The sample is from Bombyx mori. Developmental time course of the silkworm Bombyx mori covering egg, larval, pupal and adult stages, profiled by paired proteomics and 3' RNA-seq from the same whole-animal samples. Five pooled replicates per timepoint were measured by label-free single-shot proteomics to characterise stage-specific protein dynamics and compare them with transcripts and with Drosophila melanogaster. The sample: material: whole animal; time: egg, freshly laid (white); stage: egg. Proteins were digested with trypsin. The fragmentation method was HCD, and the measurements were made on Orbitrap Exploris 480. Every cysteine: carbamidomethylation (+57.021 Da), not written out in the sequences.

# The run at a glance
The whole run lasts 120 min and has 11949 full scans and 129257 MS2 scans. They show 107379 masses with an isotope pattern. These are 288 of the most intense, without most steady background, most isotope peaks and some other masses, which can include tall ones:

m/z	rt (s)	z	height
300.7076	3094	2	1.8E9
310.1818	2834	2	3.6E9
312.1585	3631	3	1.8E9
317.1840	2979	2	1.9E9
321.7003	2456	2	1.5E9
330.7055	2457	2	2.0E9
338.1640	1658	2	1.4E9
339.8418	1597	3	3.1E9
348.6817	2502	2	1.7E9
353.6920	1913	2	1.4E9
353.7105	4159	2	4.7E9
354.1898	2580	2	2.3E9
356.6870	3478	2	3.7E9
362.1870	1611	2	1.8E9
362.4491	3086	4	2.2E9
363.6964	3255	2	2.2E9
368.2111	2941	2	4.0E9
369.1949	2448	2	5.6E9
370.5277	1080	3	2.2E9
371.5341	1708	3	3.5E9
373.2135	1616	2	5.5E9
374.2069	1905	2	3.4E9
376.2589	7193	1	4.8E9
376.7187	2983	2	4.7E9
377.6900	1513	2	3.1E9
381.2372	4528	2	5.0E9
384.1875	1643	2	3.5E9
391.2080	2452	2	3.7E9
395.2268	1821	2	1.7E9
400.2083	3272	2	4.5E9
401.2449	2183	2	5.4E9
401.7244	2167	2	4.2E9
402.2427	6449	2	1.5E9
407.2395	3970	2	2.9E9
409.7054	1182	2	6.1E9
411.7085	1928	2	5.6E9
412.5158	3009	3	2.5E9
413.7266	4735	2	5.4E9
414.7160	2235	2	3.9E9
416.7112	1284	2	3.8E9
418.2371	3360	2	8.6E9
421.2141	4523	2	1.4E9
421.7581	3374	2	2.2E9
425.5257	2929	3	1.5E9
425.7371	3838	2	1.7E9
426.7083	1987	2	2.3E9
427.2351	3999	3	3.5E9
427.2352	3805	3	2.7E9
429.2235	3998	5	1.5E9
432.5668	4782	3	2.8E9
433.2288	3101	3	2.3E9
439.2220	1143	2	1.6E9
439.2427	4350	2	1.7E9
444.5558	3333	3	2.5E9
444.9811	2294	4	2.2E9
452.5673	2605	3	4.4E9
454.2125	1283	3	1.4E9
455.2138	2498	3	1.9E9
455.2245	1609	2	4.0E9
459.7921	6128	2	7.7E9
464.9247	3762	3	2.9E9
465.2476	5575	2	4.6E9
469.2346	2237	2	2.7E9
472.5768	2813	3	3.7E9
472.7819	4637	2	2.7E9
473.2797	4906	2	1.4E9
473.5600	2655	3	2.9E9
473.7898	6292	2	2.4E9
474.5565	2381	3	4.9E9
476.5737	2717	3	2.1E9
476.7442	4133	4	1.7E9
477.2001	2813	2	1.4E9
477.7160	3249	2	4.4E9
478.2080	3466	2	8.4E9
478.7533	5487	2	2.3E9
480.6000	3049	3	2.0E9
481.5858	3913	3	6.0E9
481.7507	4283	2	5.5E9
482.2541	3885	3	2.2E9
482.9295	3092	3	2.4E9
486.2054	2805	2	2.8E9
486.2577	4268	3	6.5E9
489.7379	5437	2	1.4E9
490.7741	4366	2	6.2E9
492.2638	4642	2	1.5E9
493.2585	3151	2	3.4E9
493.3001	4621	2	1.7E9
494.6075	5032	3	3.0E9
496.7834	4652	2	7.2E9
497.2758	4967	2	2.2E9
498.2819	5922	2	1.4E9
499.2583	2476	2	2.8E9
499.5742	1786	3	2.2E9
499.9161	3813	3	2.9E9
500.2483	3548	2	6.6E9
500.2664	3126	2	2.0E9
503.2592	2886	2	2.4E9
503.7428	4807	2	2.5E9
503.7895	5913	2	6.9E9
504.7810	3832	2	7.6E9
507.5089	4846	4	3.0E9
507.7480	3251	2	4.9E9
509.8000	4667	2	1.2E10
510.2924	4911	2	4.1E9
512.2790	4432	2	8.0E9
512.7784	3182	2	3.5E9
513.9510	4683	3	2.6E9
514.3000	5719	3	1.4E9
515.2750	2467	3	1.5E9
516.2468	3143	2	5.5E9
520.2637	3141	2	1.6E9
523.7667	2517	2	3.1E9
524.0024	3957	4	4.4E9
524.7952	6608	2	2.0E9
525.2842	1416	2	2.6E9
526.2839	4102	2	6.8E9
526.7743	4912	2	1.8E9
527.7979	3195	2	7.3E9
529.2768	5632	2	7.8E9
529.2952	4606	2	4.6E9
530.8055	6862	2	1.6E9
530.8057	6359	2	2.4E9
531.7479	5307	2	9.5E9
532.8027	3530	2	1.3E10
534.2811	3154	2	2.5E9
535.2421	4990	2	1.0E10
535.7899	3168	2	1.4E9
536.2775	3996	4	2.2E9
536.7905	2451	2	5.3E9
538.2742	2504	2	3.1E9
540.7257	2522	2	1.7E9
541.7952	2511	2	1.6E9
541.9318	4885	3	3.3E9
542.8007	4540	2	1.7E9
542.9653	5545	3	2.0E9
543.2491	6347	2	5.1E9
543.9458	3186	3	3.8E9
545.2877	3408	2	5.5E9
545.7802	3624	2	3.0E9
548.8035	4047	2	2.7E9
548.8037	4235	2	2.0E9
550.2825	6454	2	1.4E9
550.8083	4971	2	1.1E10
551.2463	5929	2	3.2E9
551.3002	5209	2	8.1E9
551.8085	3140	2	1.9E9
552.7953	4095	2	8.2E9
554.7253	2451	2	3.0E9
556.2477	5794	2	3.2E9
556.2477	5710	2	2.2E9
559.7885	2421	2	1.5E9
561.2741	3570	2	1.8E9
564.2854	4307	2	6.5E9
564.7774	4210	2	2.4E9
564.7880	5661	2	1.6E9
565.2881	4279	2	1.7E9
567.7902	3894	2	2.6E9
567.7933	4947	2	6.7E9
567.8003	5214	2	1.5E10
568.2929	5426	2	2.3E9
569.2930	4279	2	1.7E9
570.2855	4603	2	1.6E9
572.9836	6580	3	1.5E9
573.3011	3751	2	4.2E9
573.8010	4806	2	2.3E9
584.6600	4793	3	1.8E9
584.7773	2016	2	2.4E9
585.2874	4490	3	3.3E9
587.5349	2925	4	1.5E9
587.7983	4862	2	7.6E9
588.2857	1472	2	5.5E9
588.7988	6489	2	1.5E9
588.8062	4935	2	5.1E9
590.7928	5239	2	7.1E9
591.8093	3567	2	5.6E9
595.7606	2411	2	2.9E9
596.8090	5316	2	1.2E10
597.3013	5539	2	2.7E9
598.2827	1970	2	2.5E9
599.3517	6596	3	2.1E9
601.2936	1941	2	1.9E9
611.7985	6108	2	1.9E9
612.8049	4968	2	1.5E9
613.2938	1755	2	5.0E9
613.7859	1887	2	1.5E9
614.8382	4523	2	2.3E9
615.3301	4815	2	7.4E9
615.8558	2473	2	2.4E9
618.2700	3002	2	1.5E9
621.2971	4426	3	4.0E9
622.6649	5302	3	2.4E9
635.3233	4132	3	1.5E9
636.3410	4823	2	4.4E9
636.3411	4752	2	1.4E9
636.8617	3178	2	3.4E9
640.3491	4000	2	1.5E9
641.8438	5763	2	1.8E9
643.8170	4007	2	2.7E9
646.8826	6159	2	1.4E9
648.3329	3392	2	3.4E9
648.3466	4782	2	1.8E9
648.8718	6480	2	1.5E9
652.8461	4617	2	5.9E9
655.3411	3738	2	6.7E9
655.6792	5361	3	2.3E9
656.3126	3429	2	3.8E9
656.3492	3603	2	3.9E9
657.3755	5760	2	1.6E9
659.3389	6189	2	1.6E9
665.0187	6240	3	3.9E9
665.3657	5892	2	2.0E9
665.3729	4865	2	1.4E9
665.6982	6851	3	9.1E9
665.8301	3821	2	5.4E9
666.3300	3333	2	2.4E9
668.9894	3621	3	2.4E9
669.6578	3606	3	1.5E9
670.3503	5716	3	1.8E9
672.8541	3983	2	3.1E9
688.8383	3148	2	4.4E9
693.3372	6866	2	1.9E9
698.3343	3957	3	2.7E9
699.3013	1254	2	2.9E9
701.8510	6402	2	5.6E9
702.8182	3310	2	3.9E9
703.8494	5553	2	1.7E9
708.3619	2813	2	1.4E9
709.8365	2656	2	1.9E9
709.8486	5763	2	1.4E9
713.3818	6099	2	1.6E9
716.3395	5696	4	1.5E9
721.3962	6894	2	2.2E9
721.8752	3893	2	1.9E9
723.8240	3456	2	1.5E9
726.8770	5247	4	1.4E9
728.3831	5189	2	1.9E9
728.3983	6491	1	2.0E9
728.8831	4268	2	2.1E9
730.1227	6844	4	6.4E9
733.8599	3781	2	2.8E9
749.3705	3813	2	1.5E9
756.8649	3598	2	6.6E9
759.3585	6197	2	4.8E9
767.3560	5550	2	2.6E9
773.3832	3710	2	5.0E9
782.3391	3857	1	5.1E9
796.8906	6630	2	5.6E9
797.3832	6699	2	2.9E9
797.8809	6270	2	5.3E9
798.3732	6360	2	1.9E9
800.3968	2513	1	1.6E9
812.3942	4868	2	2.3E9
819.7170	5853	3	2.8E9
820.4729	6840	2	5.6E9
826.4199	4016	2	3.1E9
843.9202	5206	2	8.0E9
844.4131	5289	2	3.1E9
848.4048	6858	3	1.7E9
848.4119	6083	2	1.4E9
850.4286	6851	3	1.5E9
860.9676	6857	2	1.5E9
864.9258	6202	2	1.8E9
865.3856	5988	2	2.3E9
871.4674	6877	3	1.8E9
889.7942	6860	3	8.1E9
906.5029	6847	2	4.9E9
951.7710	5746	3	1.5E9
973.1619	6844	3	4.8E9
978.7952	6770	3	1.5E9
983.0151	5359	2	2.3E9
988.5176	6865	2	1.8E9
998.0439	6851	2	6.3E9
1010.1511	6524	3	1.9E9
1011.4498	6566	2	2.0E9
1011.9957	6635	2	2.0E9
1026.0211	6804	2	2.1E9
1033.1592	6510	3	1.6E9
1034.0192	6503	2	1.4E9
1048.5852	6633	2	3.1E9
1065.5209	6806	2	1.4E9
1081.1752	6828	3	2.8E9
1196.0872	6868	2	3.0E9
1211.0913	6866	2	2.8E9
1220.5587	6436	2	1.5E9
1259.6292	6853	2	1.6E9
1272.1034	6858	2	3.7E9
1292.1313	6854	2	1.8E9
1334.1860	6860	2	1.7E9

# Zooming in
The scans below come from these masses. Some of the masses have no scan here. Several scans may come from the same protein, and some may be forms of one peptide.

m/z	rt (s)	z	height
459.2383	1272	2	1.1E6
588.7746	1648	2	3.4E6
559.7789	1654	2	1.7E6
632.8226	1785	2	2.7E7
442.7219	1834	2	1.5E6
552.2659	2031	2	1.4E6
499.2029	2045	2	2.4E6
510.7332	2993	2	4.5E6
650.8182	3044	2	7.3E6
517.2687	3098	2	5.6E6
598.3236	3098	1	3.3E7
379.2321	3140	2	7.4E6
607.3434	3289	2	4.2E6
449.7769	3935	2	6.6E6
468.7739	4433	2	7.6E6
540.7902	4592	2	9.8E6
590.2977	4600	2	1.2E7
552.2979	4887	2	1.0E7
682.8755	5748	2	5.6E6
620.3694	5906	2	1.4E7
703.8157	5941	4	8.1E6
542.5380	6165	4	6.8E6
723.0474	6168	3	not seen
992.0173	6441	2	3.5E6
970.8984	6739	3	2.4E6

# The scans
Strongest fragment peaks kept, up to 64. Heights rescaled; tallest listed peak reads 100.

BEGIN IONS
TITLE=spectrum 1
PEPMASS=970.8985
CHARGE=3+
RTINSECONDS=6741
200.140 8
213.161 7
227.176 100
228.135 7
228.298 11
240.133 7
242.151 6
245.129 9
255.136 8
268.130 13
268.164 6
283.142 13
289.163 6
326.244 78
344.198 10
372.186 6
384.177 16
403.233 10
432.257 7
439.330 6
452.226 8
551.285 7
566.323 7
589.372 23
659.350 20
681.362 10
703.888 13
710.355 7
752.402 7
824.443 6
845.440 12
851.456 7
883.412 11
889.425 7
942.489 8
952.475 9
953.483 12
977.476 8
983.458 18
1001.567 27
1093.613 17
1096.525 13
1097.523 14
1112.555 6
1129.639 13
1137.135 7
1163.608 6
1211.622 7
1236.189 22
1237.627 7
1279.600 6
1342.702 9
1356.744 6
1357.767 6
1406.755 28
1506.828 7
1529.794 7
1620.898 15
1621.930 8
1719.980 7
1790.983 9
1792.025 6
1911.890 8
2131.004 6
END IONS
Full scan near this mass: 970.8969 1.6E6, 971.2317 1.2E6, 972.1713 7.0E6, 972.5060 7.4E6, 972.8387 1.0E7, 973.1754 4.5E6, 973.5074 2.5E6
Peaks accounted for:
m/z 589.372: y5
m/z 1001.567: y9
m/z 1620.898: y14
m/z 1719.980: y15
m/z 1790.983: y16
m/z 1093.613: y20++
m/z 1137.135: y21++
m/z 1236.189: y23++
m/z 227.176: b2
m/z 326.244: b3
m/z 439.330: b4
m/z 200.140: NI-CO internal
m/z 213.161: LV internal
m/z 228.135: NI internal
m/z 242.151: QI internal
m/z 245.129: PF internal
m/z 283.142: PGQ internal
m/z 344.198: VPF internal
Potential peptides:
* LLVLPTSPGQIAVTYNIKPESVPFVVK selected as M+1 | 90%

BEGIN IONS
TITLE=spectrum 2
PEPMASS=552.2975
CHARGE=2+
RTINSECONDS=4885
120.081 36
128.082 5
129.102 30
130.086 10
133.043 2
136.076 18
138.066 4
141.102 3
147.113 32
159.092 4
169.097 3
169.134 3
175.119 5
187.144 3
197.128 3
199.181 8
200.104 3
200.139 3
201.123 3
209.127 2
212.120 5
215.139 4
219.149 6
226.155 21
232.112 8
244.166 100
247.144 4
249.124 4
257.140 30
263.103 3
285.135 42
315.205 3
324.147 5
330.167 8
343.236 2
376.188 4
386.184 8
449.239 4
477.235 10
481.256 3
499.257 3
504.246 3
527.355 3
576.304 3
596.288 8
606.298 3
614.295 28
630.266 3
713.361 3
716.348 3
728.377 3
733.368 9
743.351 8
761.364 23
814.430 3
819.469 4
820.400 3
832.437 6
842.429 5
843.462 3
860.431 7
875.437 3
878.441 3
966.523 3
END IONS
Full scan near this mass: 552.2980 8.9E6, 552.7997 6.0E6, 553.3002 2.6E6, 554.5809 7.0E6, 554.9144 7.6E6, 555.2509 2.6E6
Peaks accounted for:
m/z 147.113: y1
m/z 244.166: y2
m/z 343.236: y3
m/z 819.469: y7
m/z 966.523: y8
m/z 285.135: b2
m/z 386.184: b3
m/z 614.295: b5
m/z 761.364: b6
m/z 860.431: b7
m/z 129.102: y1-H2O
m/z 130.086: y1-NH3
m/z 226.155: y2-H2O
m/z 481.256: b4-H2O
m/z 596.288: b5-H2O
m/z 743.351: b6-H2O
m/z 842.429: b7-H2O
m/z 257.140: a2
m/z 733.368: a6
m/z 832.437: a7
m/z 169.134: VP-CO internal
m/z 187.144: TI-CO internal
m/z 197.128: VP internal
m/z 215.139: TI internal
m/z 219.149: FV-CO internal
m/z 247.144: FV internal
m/z 249.124: FT internal
m/z 263.103: DF internal
m/z 330.167: TID internal
m/z 376.188: IDF internal
m/z 477.235: FTID internal
m/z 120.081: Imm-F
Potential peptides:
* HFTIDFVPK | 99%

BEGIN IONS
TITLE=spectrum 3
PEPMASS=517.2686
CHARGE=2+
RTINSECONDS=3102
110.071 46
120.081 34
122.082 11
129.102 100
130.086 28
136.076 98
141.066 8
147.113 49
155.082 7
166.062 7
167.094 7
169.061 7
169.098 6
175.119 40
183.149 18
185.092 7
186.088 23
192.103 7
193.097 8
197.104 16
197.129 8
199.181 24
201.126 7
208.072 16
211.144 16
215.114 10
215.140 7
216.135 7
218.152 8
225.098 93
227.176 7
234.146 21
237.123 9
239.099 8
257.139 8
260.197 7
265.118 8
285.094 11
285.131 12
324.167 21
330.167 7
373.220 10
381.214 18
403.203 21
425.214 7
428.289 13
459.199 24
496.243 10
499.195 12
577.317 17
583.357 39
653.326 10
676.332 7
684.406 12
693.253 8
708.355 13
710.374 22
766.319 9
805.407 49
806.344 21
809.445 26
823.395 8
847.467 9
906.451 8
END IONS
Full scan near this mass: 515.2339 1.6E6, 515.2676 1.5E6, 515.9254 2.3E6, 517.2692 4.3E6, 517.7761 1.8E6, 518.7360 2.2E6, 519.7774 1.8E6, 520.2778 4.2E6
Peaks accounted for:
m/z 147.113: y1
m/z 234.146: y2
m/z 381.214: y3
m/z 496.243: y4
m/z 710.374: y6
m/z 809.445: y7
m/z 225.098: b2
m/z 324.167: b3
m/z 425.214: b4
m/z 653.326: b6
m/z 129.102: y1-H2O
m/z 130.086: y1-NH3
m/z 216.135: y2-H2O
m/z 197.104: a2
m/z 330.167: TLD internal
m/z 110.071: Imm-H
m/z 120.081: Imm-F
Potential peptides:
* SHVTLDFSK | 99%
Likely also present: KTPMAMLSR [z=2] - y1 175.119, y5 577.317, y6 708.355, y7 805.407, y8 906.451

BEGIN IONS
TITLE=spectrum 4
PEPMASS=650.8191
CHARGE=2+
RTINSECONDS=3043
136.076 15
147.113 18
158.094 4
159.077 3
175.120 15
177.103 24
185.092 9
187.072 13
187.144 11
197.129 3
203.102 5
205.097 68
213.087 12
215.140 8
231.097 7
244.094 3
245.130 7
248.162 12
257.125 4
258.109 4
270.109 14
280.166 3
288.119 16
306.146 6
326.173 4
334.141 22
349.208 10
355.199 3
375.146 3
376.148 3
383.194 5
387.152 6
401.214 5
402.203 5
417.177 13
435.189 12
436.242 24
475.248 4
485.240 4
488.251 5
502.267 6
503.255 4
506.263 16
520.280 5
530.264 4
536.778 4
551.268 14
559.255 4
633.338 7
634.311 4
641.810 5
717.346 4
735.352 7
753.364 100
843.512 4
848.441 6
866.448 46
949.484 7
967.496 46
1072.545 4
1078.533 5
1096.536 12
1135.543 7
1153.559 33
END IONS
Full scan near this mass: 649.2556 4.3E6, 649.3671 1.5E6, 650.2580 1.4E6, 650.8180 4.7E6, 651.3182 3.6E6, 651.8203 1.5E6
Peaks accounted for:
m/z 147.113: y1
m/z 248.162: y2
m/z 349.208: y3
m/z 436.242: y4
m/z 551.268: y5
m/z 753.364: y7
m/z 866.448: y8
m/z 967.496: y9
m/z 1096.536: y10
m/z 1153.559: y11
m/z 205.097: b2
m/z 334.141: b3
m/z 435.189: b4
m/z 634.311: y6-H2O
m/z 735.352: y7-H2O
m/z 848.441: y8-H2O
m/z 949.484: y9-H2O
m/z 475.248: y9-H2O++
m/z 1078.533: y10-H2O
m/z 1135.543: y11-H2O
m/z 417.177: b4-H2O
m/z 530.264: b5-H2O
m/z 177.103: a2
m/z 306.146: a3
m/z 641.810: parent-H2O++
m/z 159.077: GE-CO internal
m/z 185.092: TT-H2O internal
m/z 187.072: GE internal
m/z 187.144: TL-CO internal
m/z 197.129: TL-H2O internal
m/z 203.102: TT internal
m/z 213.087: ET-H2O internal
m/z 215.140: TL internal
m/z 231.097: ET internal
m/z 270.109: GET-H2O internal
m/z 288.119: GET internal
Potential peptides:
* FGETLTTDSTTK | 99%

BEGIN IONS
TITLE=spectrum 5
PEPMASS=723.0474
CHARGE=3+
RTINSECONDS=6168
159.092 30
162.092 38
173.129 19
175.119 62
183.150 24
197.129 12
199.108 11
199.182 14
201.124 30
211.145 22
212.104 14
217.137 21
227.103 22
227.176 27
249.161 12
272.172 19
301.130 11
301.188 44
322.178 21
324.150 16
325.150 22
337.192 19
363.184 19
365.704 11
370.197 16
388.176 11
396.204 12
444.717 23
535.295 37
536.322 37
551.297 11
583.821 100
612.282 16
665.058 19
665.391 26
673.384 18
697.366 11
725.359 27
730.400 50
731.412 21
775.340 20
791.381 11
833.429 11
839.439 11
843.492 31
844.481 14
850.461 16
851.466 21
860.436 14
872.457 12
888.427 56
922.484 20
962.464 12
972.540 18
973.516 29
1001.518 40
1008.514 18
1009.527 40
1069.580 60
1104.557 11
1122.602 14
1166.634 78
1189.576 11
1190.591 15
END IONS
Peaks accounted for:
m/z 175.119: y1
m/z 536.322: y4
m/z 673.384: y5
m/z 337.192: y5++
m/z 730.400: y6
m/z 365.704: y6++
m/z 843.492: y7
m/z 1069.580: y9
m/z 535.295: y9++
m/z 1166.634: y10
m/z 583.821: y10++
m/z 211.145: b2
m/z 725.359: b6
m/z 363.184: b6++
m/z 888.427: b7
m/z 444.717: b7++
m/z 1001.518: b8
m/z 322.178: b3-H2O
m/z 183.150: a2
m/z 697.366: a6
m/z 860.436: a7
m/z 973.516: a8
m/z 199.108: PE-CO internal
m/z 227.103: PE internal
m/z 301.130: HY internal
m/z 612.282: PETFH internal
m/z 775.340: PETFHY internal
Potential peptides:
* LPETFHYLPPEIGHFITR | 99%

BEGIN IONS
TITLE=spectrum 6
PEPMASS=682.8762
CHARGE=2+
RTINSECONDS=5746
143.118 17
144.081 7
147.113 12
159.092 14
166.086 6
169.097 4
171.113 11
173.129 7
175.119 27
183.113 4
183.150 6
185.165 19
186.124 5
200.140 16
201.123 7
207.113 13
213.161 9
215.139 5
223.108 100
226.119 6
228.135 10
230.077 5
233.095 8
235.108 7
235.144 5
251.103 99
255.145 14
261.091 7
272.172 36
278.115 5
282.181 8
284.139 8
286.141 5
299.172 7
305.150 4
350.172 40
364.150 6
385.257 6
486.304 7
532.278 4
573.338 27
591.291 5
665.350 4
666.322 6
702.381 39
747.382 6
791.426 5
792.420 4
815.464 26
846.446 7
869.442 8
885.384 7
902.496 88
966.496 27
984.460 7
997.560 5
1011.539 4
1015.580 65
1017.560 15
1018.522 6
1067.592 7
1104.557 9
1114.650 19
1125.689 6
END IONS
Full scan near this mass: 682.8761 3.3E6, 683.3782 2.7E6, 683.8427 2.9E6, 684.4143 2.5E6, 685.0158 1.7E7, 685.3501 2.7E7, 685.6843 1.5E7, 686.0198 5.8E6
Peaks accounted for:
m/z 175.119: y1
m/z 272.172: y2
m/z 385.257: y3
m/z 486.304: y4
m/z 573.338: y5
m/z 702.381: y6
m/z 815.464: y7
m/z 902.496: y8
m/z 1015.580: y9
m/z 1114.650: y10
m/z 251.103: b2
m/z 350.172: b3
m/z 792.420: b7
m/z 255.145: y2-NH3
m/z 233.095: b2-H2O
m/z 532.278: b5-H2O
m/z 223.108: a2
m/z 173.129: LS-CO internal
m/z 183.113: LS-H2O internal
m/z 185.165: VL-CO internal
m/z 201.123: LS internal
m/z 213.161: VL internal
m/z 215.139: TL internal
Potential peptides:
* SYVLSLESTLPR | 99%

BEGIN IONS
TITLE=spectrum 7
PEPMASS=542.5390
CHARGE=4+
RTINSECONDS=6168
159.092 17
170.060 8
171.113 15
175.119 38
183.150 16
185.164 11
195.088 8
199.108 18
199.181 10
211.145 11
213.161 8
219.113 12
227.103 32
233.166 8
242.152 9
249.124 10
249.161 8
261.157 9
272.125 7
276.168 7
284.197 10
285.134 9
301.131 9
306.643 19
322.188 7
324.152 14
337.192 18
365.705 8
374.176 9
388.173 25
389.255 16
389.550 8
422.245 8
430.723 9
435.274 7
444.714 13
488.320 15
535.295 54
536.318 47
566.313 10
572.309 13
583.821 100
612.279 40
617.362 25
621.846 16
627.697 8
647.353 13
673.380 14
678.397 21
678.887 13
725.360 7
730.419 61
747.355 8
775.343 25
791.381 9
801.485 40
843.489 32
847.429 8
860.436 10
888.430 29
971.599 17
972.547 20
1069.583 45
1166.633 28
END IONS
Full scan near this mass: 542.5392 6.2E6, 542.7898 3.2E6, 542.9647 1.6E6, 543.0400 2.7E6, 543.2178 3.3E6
Same neutral mass as scan 5, at another charge and at about the same time. The peaks in common include scan 5's y5, y5++, y6++, y7, y9, y9++, y10 and y10++.
Peaks accounted for:
m/z 175.119: y1
m/z 276.168: y2
m/z 389.255: y3
m/z 536.318: y4
m/z 673.380: y5
m/z 337.192: y5++
m/z 365.705: y6++
m/z 843.489: y7
m/z 422.245: y7++
m/z 1069.583: y9
m/z 535.295: y9++
m/z 1166.633: y10
m/z 583.821: y10++
m/z 389.550: y10+++
m/z 211.145: b2
m/z 725.360: b6
m/z 888.430: b7
m/z 444.714: b7++
m/z 183.150: a2
m/z 860.436: a7
m/z 195.088: GH internal
m/z 199.108: PE-CO internal
m/z 227.103: PE internal
m/z 249.124: TF internal
m/z 285.134: FH internal
m/z 301.131: HY internal
m/z 612.279: PETFH internal
m/z 775.343: PETFHY internal
Potential peptides:
* LPETFHYLPPEIGHFITR | 99%
Likely also present: LGLALETVLR [z=2] - b2 171.113, b3 284.197, y4 488.320, y5 617.362, y7 801.485

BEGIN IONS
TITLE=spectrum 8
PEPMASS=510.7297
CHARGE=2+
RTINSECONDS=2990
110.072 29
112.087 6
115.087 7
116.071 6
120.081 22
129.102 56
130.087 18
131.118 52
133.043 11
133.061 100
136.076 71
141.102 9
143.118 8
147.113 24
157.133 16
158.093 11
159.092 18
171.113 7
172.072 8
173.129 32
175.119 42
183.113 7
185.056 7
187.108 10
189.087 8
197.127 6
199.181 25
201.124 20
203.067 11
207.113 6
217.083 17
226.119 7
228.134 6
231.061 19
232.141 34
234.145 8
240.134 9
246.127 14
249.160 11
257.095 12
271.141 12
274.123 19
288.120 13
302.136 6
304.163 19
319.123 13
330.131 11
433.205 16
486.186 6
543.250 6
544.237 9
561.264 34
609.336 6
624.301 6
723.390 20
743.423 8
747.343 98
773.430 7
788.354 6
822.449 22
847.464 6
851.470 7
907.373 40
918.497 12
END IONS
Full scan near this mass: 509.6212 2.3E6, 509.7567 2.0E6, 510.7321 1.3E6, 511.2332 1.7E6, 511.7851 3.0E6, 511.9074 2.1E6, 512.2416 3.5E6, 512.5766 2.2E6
Peaks accounted for:
m/z 175.119: y1
m/z 304.163: y2
m/z 433.205: y3
m/z 561.264: y4
m/z 747.343: y5
m/z 907.373: y6
m/z 274.123: b2
m/z 158.093: y1-NH3
m/z 543.250: y4-H2O
m/z 544.237: y4-NH3
m/z 246.127: a2
m/z 112.087: Imm-R-NH3
m/z 133.043: Imm-C(cam)
m/z 159.092: Imm-W
Potential peptides:
* LCWQEER | 90%

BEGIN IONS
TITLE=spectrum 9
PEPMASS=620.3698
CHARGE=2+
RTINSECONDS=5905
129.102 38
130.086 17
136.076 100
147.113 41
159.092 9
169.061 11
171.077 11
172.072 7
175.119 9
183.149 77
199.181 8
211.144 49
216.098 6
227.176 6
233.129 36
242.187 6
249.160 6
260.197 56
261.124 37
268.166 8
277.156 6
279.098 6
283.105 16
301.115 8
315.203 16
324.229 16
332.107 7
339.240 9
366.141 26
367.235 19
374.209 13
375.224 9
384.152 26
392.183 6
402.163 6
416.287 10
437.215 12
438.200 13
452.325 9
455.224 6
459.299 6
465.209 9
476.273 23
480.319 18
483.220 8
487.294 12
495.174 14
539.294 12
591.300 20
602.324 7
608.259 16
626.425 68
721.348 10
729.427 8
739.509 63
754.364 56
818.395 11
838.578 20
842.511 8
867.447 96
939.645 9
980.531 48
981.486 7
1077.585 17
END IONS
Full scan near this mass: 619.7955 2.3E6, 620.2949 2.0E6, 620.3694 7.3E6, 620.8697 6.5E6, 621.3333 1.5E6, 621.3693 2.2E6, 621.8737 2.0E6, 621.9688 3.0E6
Peaks accounted for:
m/z 147.113: y1
m/z 260.197: y2
m/z 416.287: y4
m/z 626.425: y6
m/z 739.509: y7
m/z 838.578: y8
m/z 301.115: b3
m/z 402.163: b4
m/z 129.102: y1-H2O
m/z 130.086: y1-NH3
m/z 242.187: y2-H2O
m/z 169.061: b2-H2O
m/z 283.105: b3-H2O
m/z 384.152: b4-H2O
m/z 483.220: b5-H2O
m/z 268.166: PLG internal
m/z 324.229: LPL internal
m/z 367.235: PLGV internal
m/z 480.319: PLGVL internal
Potential peptides:
* EGNTVLPLGVLK | 99%

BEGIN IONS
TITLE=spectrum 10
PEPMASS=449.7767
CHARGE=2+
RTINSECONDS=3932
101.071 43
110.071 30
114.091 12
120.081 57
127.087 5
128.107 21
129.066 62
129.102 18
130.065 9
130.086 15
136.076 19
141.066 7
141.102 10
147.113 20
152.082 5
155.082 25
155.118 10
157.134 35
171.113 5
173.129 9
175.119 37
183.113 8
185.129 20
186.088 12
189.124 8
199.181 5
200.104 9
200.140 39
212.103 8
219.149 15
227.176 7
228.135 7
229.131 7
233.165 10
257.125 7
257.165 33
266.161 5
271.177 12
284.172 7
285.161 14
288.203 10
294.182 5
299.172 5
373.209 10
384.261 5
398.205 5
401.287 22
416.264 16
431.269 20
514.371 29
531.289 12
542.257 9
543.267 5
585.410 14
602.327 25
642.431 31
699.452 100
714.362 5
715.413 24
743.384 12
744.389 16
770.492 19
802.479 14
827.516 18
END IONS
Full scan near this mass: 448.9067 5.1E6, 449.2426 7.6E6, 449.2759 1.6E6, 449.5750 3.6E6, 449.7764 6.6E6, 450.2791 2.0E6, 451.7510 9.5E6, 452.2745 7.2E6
Peaks accounted for:
m/z 175.119: y1
m/z 288.203: y2
m/z 401.287: y3
m/z 514.371: y4
m/z 585.410: y5
m/z 642.431: y6
m/z 699.452: y7
m/z 770.492: y8
m/z 827.516: y9
m/z 129.066: b2
m/z 200.104: b3
m/z 257.125: b4
m/z 271.177: y2-NH3
m/z 384.261: y3-NH3
m/z 101.071: a2
m/z 229.131: a4
m/z 186.088: GAG internal
m/z 299.172: GGAL internal
Potential peptides:
* AGAGGALLLR | 99%

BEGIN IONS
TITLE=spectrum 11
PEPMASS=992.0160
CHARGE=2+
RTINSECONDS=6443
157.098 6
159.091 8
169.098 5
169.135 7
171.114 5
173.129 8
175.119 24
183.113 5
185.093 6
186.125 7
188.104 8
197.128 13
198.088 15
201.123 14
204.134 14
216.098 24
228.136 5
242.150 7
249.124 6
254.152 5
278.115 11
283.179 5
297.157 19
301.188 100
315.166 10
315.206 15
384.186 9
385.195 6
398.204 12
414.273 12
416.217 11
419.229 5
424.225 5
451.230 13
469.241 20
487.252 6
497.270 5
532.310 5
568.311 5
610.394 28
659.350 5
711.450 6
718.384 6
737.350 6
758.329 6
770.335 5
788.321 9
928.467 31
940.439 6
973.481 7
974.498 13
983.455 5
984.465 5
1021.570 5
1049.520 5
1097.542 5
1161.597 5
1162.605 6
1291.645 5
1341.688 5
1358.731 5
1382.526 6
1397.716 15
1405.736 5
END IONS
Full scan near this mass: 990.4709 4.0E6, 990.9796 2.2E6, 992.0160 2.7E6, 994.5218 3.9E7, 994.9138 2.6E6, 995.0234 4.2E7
Peaks accounted for:
m/z 204.134: y2
m/z 301.188: y3
m/z 414.273: y4
m/z 610.394: y6
m/z 711.450: y7
m/z 1021.570: y9
m/z 1397.716: y13
m/z 216.098: b2
m/z 315.166: b3
m/z 416.217: b4
m/z 487.252: b5
m/z 186.125: y2-H2O
m/z 283.179: y3-H2O
m/z 198.088: b2-H2O
m/z 297.157: b3-H2O
m/z 398.204: b4-H2O
m/z 469.241: b5-H2O
m/z 568.311: b6-H2O
m/z 188.104: a2
m/z 157.098: VG internal
m/z 169.135: PV-CO internal
m/z 171.114: AV internal
m/z 173.129: TV-CO internal
m/z 183.113: TV-H2O internal
m/z 197.128: PV internal
m/z 201.123: TV internal
m/z 228.136: AVG internal
m/z 249.124: FT internal
Potential peptides:
* NTVTAVGGDFYFTPVIPGK | 99%

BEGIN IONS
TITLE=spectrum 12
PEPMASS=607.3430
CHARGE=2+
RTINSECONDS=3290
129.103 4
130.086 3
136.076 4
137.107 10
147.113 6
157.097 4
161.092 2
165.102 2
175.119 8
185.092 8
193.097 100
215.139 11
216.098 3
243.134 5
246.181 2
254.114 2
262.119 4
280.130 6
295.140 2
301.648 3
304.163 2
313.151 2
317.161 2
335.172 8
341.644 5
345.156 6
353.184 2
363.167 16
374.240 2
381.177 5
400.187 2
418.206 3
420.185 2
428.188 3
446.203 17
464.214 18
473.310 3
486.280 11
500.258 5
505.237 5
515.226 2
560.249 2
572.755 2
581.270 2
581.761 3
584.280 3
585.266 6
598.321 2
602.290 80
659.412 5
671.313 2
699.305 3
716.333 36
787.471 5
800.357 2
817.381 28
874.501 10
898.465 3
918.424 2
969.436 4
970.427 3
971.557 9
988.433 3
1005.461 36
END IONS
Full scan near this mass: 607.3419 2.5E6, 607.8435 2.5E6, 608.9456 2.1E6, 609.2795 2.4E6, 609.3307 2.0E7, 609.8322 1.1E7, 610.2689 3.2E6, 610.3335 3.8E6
Peaks accounted for:
m/z 147.113: y1
m/z 246.181: y2
m/z 374.240: y3
m/z 473.310: y4
m/z 659.412: y6
m/z 787.471: y7
m/z 874.501: y8
m/z 971.557: y9
m/z 486.280: y9++
m/z 243.134: b2
m/z 129.103: y1-H2O
m/z 130.086: y1-NH3
m/z 215.139: a2
Potential peptides:
* LEPSQSVVQVK | 90%

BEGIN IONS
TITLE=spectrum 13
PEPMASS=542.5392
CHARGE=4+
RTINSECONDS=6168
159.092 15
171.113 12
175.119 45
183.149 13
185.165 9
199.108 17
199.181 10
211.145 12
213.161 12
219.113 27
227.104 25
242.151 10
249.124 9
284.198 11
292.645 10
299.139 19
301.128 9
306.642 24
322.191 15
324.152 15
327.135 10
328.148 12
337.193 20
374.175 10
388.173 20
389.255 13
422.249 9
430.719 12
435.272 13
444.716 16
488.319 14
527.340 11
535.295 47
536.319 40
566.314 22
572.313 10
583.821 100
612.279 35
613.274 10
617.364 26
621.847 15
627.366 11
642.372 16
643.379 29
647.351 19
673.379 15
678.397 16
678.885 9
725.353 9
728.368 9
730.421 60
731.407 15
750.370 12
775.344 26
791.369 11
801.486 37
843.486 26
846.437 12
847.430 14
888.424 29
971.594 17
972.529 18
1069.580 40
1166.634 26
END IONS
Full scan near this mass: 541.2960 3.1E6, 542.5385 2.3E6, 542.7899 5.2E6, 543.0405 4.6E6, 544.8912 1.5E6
Same precursor as scan 7 and at about the same time. Recurring here: scan 7's y5, y5++, y7, y7++, y9, y9++, y10 and y10++.
Peaks accounted for:
m/z 175.119: y1
m/z 389.255: y3
m/z 536.319: y4
m/z 673.379: y5
m/z 337.193: y5++
m/z 843.486: y7
m/z 422.249: y7++
m/z 972.529: y8
m/z 1069.580: y9
m/z 535.295: y9++
m/z 1166.634: y10
m/z 583.821: y10++
m/z 211.145: b2
m/z 888.424: b7
m/z 444.716: b7++
m/z 183.149: a2
m/z 328.148: PET internal
m/z 612.279: PETFH internal
m/z 775.344: PETFHY internal
Potential peptides:
* LPETFHYLPPEIGHFITR | 99%
Likely also present: LGLALETVLR [z=2] - b2 171.113, b3 284.198, y4 488.319, y5 617.364, y7 801.486, y9 971.594

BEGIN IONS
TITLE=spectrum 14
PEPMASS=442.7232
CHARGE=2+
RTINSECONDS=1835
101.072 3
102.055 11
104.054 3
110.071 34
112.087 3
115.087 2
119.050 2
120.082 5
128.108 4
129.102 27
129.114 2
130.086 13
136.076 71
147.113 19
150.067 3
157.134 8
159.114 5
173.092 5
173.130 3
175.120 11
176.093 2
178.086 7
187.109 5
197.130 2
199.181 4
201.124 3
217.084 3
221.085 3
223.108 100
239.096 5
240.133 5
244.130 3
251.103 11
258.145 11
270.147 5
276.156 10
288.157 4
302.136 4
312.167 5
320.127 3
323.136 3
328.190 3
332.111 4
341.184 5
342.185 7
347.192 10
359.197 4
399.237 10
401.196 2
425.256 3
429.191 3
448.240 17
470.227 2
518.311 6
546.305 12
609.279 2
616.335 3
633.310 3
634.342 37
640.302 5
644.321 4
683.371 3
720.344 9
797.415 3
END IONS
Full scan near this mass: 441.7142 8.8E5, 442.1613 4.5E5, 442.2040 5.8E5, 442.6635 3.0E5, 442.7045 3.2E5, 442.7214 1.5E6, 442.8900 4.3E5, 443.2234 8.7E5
Peaks accounted for:
m/z 147.113: y1
m/z 276.156: y2
m/z 347.192: y3
m/z 448.240: y4
m/z 634.342: y6
m/z 251.103: b2
m/z 129.102: y1-H2O
m/z 130.086: y1-NH3
m/z 258.145: y2-H2O
m/z 616.335: y6-H2O
m/z 320.127: b3-H2O
m/z 223.108: a2
m/z 159.114: SV-CO internal
m/z 173.092: TA internal
m/z 173.130: VT-CO internal
m/z 187.109: SV internal
m/z 201.124: VT internal
m/z 270.147: SVT-H2O internal
m/z 288.157: SVT internal
m/z 302.136: TAE internal
m/z 102.055: Imm-E
m/z 136.076: Imm-Y
Potential peptides:
* SYSVTAEK | 95%

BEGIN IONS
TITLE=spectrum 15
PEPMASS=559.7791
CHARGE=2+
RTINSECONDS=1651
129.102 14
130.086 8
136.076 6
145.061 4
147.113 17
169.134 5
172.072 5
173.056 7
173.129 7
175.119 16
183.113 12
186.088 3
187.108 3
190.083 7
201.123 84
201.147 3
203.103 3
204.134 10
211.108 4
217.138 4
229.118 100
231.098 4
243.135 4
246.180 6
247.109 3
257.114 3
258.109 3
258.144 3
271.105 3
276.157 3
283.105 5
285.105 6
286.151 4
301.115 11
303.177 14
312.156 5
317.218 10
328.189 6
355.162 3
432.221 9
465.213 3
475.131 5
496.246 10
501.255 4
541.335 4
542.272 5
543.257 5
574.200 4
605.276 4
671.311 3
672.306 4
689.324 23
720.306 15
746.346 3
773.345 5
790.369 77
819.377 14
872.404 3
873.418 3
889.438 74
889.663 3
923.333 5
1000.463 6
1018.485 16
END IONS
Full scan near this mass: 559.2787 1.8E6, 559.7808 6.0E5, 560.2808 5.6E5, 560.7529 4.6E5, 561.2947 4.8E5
Peaks accounted for:
m/z 175.119: y1
m/z 303.177: y2
m/z 432.221: y3
m/z 689.324: y5
m/z 790.369: y6
m/z 889.438: y7
m/z 1018.485: y8
m/z 229.118: b2
m/z 328.189: b3
m/z 286.151: y2-NH3
m/z 542.272: y4-H2O
m/z 543.257: y4-NH3
m/z 671.311: y5-H2O
m/z 773.345: y6-NH3
m/z 872.404: y7-NH3
m/z 1000.463: y8-H2O
m/z 211.108: b2-H2O
m/z 201.123: a2
m/z 203.103: TE-CO internal
m/z 231.098: TE internal
m/z 258.109: EQ internal
Potential peptides:
* VEVTEQEQR selected as M+1 | 99%

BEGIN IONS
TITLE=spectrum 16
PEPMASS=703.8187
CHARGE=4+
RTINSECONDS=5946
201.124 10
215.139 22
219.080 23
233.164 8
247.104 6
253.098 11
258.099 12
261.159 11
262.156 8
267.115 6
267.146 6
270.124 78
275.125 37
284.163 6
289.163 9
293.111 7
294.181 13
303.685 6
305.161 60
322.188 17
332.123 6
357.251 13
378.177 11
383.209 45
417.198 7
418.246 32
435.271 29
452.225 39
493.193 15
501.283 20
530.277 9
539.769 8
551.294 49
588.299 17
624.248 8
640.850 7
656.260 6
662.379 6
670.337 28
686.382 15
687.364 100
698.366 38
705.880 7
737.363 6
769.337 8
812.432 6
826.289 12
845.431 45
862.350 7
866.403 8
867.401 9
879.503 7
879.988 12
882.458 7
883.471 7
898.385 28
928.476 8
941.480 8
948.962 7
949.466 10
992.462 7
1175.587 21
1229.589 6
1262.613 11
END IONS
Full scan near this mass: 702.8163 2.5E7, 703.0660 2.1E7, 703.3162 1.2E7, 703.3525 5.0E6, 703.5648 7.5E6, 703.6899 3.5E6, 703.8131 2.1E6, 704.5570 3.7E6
Peaks accounted for: nothing assigned
Potential peptides: unassigned

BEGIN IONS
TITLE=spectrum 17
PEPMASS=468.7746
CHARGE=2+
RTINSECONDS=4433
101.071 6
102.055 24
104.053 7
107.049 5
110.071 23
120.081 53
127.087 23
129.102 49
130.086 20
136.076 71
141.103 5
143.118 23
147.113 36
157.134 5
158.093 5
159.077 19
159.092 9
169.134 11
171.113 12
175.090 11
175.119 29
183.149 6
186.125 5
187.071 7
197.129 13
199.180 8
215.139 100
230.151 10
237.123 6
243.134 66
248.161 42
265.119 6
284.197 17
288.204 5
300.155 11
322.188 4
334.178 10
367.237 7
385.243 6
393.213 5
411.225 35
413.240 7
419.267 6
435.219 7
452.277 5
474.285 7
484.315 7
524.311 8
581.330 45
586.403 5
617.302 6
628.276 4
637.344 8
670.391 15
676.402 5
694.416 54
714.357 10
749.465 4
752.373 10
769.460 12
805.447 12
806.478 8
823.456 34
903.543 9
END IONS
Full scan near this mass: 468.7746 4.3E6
Peaks accounted for:
m/z 147.113: y1
m/z 248.161: y2
m/z 411.225: y3
m/z 524.311: y4
m/z 581.330: y5
m/z 694.416: y6
m/z 823.456: y7
m/z 243.134: b2
m/z 413.240: b4
m/z 129.102: y1-H2O
m/z 130.086: y1-NH3
m/z 230.151: y2-H2O
m/z 393.213: y3-H2O
m/z 676.402: y6-H2O
m/z 805.447: y7-H2O
m/z 215.139: a2
m/z 385.243: a4
m/z 143.118: IG-CO internal
m/z 171.113: IG internal
m/z 237.123: YT-CO internal
m/z 265.119: YT internal
m/z 284.197: IGL internal
m/z 300.155: EIG internal
m/z 334.178: GLY internal
m/z 102.055: Imm-E
m/z 136.076: Imm-Y
Potential peptides:
* IEIGLYTK | 99%

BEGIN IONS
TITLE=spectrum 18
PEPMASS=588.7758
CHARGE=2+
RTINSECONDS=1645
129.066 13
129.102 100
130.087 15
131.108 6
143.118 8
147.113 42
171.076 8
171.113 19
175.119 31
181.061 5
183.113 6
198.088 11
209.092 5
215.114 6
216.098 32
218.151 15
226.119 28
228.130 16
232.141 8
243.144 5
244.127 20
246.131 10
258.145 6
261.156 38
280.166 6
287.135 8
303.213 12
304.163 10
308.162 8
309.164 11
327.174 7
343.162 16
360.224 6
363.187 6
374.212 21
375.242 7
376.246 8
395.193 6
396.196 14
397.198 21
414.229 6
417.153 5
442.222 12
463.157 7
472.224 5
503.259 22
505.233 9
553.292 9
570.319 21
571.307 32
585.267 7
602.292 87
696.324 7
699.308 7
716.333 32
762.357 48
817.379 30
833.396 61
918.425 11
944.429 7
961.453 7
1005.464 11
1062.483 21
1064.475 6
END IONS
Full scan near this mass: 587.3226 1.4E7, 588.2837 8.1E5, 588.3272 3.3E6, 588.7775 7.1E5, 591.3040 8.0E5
Peaks accounted for:
m/z 175.119: y1
m/z 374.212: y4
m/z 503.259: y5
m/z 762.357: y7
m/z 833.396: y8
m/z 961.453: y9
m/z 129.066: b2
m/z 216.098: b3
m/z 944.429: y9-NH3
m/z 472.224: y9-H2O++
m/z 198.088: b3-H2O
m/z 287.135: ASQ internal
Potential peptides:
* GASQACVEGAAR | 99%
Likely also present: LGSTTNPSNER [z=2] - b2 171.113, b3 258.145, y2 304.163, y5 602.292, y6 716.333, y7 817.379, y8 918.425, y9 1005.464, y10 1062.483

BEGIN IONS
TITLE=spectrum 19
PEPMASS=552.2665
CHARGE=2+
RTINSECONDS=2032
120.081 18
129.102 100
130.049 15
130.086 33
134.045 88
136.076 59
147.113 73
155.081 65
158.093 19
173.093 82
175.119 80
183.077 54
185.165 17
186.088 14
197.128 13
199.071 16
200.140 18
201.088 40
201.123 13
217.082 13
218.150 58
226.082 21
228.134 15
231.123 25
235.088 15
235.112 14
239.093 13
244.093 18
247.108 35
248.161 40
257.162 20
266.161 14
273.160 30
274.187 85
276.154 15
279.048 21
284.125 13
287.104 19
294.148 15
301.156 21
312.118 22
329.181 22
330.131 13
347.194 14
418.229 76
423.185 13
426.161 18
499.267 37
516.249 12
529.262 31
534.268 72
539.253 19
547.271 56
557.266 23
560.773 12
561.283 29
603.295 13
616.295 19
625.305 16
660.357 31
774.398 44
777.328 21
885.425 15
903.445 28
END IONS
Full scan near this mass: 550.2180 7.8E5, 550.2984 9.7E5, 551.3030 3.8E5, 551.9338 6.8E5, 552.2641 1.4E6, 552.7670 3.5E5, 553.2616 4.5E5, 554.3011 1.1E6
Peaks accounted for:
m/z 147.113: y1
m/z 218.150: y2
m/z 347.194: y3
m/z 418.229: y4
m/z 547.271: y5
m/z 660.357: y6
m/z 774.398: y7
m/z 903.445: y8
m/z 201.088: b2
m/z 330.131: b3
m/z 129.102: y1-H2O
m/z 130.086: y1-NH3
m/z 200.140: y2-H2O
m/z 201.123: y2-NH3
m/z 329.181: y3-H2O
m/z 529.262: y5-H2O
m/z 885.425: y8-H2O
m/z 183.077: b2-H2O
m/z 312.118: b3-H2O
m/z 426.161: b4-H2O
m/z 539.253: b5-H2O
m/z 173.093: a2
Potential peptides:
* EAENLEAEAK | 99%

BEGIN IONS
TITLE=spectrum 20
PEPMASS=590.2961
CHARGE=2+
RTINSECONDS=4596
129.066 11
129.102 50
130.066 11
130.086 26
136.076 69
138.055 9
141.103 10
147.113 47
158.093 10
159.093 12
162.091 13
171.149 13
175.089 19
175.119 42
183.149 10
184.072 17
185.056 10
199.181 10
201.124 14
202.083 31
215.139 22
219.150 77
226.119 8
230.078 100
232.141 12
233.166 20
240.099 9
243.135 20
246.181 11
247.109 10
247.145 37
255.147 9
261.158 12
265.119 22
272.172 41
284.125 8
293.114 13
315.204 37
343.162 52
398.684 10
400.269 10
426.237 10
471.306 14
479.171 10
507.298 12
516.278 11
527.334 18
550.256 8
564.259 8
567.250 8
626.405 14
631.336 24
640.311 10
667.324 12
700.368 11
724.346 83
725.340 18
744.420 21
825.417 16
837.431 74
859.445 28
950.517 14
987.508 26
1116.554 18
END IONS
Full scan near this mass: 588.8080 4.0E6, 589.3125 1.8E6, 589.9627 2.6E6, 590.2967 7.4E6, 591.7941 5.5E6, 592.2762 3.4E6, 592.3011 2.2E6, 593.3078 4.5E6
Peaks accounted for:
m/z 147.113: y1
m/z 246.181: y2
m/z 507.298: y5
m/z 667.324: y6
m/z 724.346: y7
m/z 837.431: y8
m/z 950.517: y9
m/z 230.078: b2
m/z 343.162: b3
m/z 129.102: y1-H2O
m/z 130.086: y1-NH3
m/z 202.083: a2
Potential peptides:
* NDILGCGGFVK | 99%

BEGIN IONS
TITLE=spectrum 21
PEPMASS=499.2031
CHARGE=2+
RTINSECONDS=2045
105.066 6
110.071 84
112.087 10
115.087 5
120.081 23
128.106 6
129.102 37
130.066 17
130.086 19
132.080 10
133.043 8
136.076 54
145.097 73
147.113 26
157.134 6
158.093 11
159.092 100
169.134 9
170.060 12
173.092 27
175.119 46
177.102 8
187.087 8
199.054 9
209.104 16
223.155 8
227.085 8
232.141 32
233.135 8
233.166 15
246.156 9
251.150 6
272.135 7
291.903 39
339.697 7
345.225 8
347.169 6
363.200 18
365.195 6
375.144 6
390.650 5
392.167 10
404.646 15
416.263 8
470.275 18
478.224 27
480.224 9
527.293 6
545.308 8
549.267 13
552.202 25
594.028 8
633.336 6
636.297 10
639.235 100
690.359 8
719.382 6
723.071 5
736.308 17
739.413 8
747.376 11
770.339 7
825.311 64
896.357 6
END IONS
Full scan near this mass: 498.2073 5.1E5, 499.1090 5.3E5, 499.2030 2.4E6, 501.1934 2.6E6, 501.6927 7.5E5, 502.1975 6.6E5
Peaks accounted for:
m/z 175.119: y1
m/z 232.141: y2
m/z 392.167: y3
m/z 552.202: y4
m/z 639.235: y5
m/z 825.311: y6
m/z 896.357: y7
m/z 173.092: b2
m/z 158.093: y1-NH3
m/z 375.144: y3-NH3
m/z 404.646: y6-NH3++
m/z 145.097: a2
m/z 112.087: Imm-R-NH3
m/z 133.043: Imm-C(cam)
m/z 159.092: Imm-W
Potential peptides:
* TAWSCCGR | 99%

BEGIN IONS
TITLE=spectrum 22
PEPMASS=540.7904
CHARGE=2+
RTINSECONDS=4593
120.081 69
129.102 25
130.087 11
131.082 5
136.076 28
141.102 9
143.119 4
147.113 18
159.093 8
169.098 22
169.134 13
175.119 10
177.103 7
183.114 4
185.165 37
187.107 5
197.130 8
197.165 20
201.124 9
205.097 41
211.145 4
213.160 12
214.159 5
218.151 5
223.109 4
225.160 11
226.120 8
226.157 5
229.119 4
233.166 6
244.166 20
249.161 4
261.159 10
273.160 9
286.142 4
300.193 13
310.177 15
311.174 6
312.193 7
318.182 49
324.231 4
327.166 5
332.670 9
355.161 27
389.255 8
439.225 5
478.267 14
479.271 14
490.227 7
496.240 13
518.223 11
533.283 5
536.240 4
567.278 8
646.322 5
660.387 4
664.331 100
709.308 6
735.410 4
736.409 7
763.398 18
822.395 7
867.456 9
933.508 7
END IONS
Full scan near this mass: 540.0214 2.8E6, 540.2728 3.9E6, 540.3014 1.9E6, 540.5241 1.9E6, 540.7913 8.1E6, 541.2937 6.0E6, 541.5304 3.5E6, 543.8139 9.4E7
Peaks accounted for:
m/z 147.113: y1
m/z 310.177: y2
m/z 496.240: y4
m/z 567.278: y5
m/z 664.331: y6
m/z 332.670: y6++
m/z 763.398: y7
m/z 933.508: y9
m/z 205.097: b2
m/z 318.182: b3
m/z 129.102: y1-H2O
m/z 130.087: y1-NH3
m/z 646.322: y6-H2O
m/z 177.103: a2
m/z 141.102: PA-CO internal
m/z 169.098: PA internal
m/z 169.134: VP-CO internal
m/z 185.165: LV-CO internal
m/z 197.130: VP internal
m/z 213.160: LV internal
m/z 226.120: PAG internal
m/z 355.161: PAGE internal
m/z 518.223: PAGEY internal
m/z 120.081: Imm-F
m/z 136.076: Imm-Y
Potential peptides:
* FGLVPAGEYK | 99%

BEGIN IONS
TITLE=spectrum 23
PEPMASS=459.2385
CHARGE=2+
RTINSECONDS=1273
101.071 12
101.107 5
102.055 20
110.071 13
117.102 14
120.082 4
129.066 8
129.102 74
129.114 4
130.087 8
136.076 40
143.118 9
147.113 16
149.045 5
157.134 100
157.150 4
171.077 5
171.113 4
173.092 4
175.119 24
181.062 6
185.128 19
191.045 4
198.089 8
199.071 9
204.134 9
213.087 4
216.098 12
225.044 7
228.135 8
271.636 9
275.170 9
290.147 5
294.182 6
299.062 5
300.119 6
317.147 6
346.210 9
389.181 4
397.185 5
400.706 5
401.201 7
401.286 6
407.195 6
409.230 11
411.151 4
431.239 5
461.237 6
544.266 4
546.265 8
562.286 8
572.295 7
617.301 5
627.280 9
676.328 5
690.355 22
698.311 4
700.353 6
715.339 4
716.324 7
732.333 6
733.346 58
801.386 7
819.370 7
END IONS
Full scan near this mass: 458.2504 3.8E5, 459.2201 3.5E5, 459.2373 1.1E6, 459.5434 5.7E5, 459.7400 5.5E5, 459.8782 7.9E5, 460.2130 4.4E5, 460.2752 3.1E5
Peaks accounted for:
m/z 147.113: y1
m/z 204.134: y2
m/z 275.170: y3
m/z 346.210: y4
m/z 461.237: y5
m/z 562.286: y6
m/z 676.328: y7
m/z 733.346: y8
m/z 185.128: b2
m/z 129.102: y1-H2O
m/z 130.087: y1-NH3
m/z 544.266: y6-H2O
m/z 715.339: y8-H2O
m/z 716.324: y8-NH3
m/z 157.134: a2
m/z 101.107: Imm-K
Potential peptides:
* AIGNTDAAGK | 99%

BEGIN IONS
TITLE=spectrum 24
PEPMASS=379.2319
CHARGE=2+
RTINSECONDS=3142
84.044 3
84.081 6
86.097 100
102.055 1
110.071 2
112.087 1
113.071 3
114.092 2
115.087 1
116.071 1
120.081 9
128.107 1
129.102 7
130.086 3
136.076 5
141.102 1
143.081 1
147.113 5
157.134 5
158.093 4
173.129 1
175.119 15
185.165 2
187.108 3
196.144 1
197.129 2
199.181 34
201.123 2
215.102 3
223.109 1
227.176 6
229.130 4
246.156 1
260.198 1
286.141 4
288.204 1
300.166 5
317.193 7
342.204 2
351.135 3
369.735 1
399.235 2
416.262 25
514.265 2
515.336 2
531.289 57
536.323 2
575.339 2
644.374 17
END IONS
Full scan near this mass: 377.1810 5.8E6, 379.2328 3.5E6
Peaks accounted for:
m/z 175.119: y1
m/z 246.156: y2
m/z 317.193: y3
m/z 416.262: y4
m/z 531.289: y5
m/z 644.374: y6
m/z 227.176: b2
m/z 342.204: b3
m/z 158.093: y1-NH3
m/z 229.130: y2-NH3
m/z 300.166: y3-NH3
m/z 399.235: y4-NH3
m/z 514.265: y5-NH3
m/z 199.181: a2
m/z 115.087: AA-CO internal
m/z 143.081: AA internal
m/z 187.108: DV-CO internal
m/z 215.102: DV internal
m/z 286.141: DVA internal
m/z 86.097: Imm-L/I
m/z 112.087: Imm-R-NH3
Potential peptides:
* LLDVAAR | 99%

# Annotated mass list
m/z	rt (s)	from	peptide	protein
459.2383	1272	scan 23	AIGNTDAAGK	Nodal modulator 1 (A0A8R2LWA9)
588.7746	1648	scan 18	GASQACVEGAAR	Nodal modulator 1 (A0A8R2LWA9)
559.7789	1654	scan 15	VEVTEQEQR selected as M+1	Nodal modulator 1 (A0A8R2LWA9)
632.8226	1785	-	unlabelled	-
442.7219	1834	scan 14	SYSVTAEK	Nodal modulator 1 (A0A8R2LWA9)
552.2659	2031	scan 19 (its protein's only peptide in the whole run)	EAENLEAEAK	5'-3' exoribonuclease 1 (A0A8R2GCM1) (rests on one peptide)
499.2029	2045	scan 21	TAWSCCGR	Nodal modulator 1 (A0A8R2LWA9)
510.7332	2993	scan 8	LCWQEER	Nodal modulator 1 (A0A8R2LWA9)
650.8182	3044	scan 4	FGETLTTDSTTK	Probable Ufm1-specific protease 2 (A0A8R2LZN5)
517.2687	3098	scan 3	SHVTLDFSK	Nodal modulator 1 (A0A8R2LWA9)
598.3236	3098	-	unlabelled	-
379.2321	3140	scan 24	LLDVAAR	Nodal modulator 1 (A0A8R2LWA9)
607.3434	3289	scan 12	LEPSQSVVQVK	Nodal modulator 1 (A0A8R2LWA9)
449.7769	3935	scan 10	AGAGGALLLR	Nodal modulator 1 (A0A8R2LWA9)
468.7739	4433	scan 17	IEIGLYTK	Nodal modulator 1 (A0A8R2LWA9)
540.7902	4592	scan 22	FGLVPAGEYK	Nodal modulator 1 (A0A8R2LWA9)
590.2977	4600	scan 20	NDILGCGGFVK	Nodal modulator 1 (A0A8R2LWA9)
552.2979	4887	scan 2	HFTIDFVPK	Nodal modulator 1 (A0A8R2LWA9)
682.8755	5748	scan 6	SYVLSLESTLPR	Nodal modulator 1 (A0A8R2LWA9)
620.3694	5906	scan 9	EGNTVLPLGVLK	Nodal modulator 1 (A0A8R2LWA9)
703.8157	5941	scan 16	unlabelled	-
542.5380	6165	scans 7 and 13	LPETFHYLPPEIGHFITR	Probable Ufm1-specific protease 2 (A0A8R2LZN5)
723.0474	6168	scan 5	LPETFHYLPPEIGHFITR	Probable Ufm1-specific protease 2 (A0A8R2LZN5)
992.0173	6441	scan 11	NTVTAVGGDFYFTPVIPGK	Nodal modulator 1 (A0A8R2LWA9)
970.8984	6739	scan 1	LLVLPTSPGQIAVTYNIKPESVPFVVK selected as M+1	Nodal modulator 1 (A0A8R2LWA9)

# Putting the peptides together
- Scans 1, 2, 3, 6, 8, 9, 10, 11, 12, 14, 15, 17, 18, 20, 21, 22, 23 and 24: 18 peptides of Nodal modulator 1 (A0A8R2LWA9). These scans cover residues 27-54, 153-171, 183-205, 269-305, 346-355, 448-456, 548-554, 602-613, 723-732, 781-788, 889-896, 1058-1069, 1089-1097 and 1129-1135 of its 1151 residues.
- Scans 4, 5, 7 and 13: 2 peptides of Probable Ufm1-specific protease 2 (A0A8R2LZN5). These scans cover residues 74-85 and 318-335 of its 589 residues.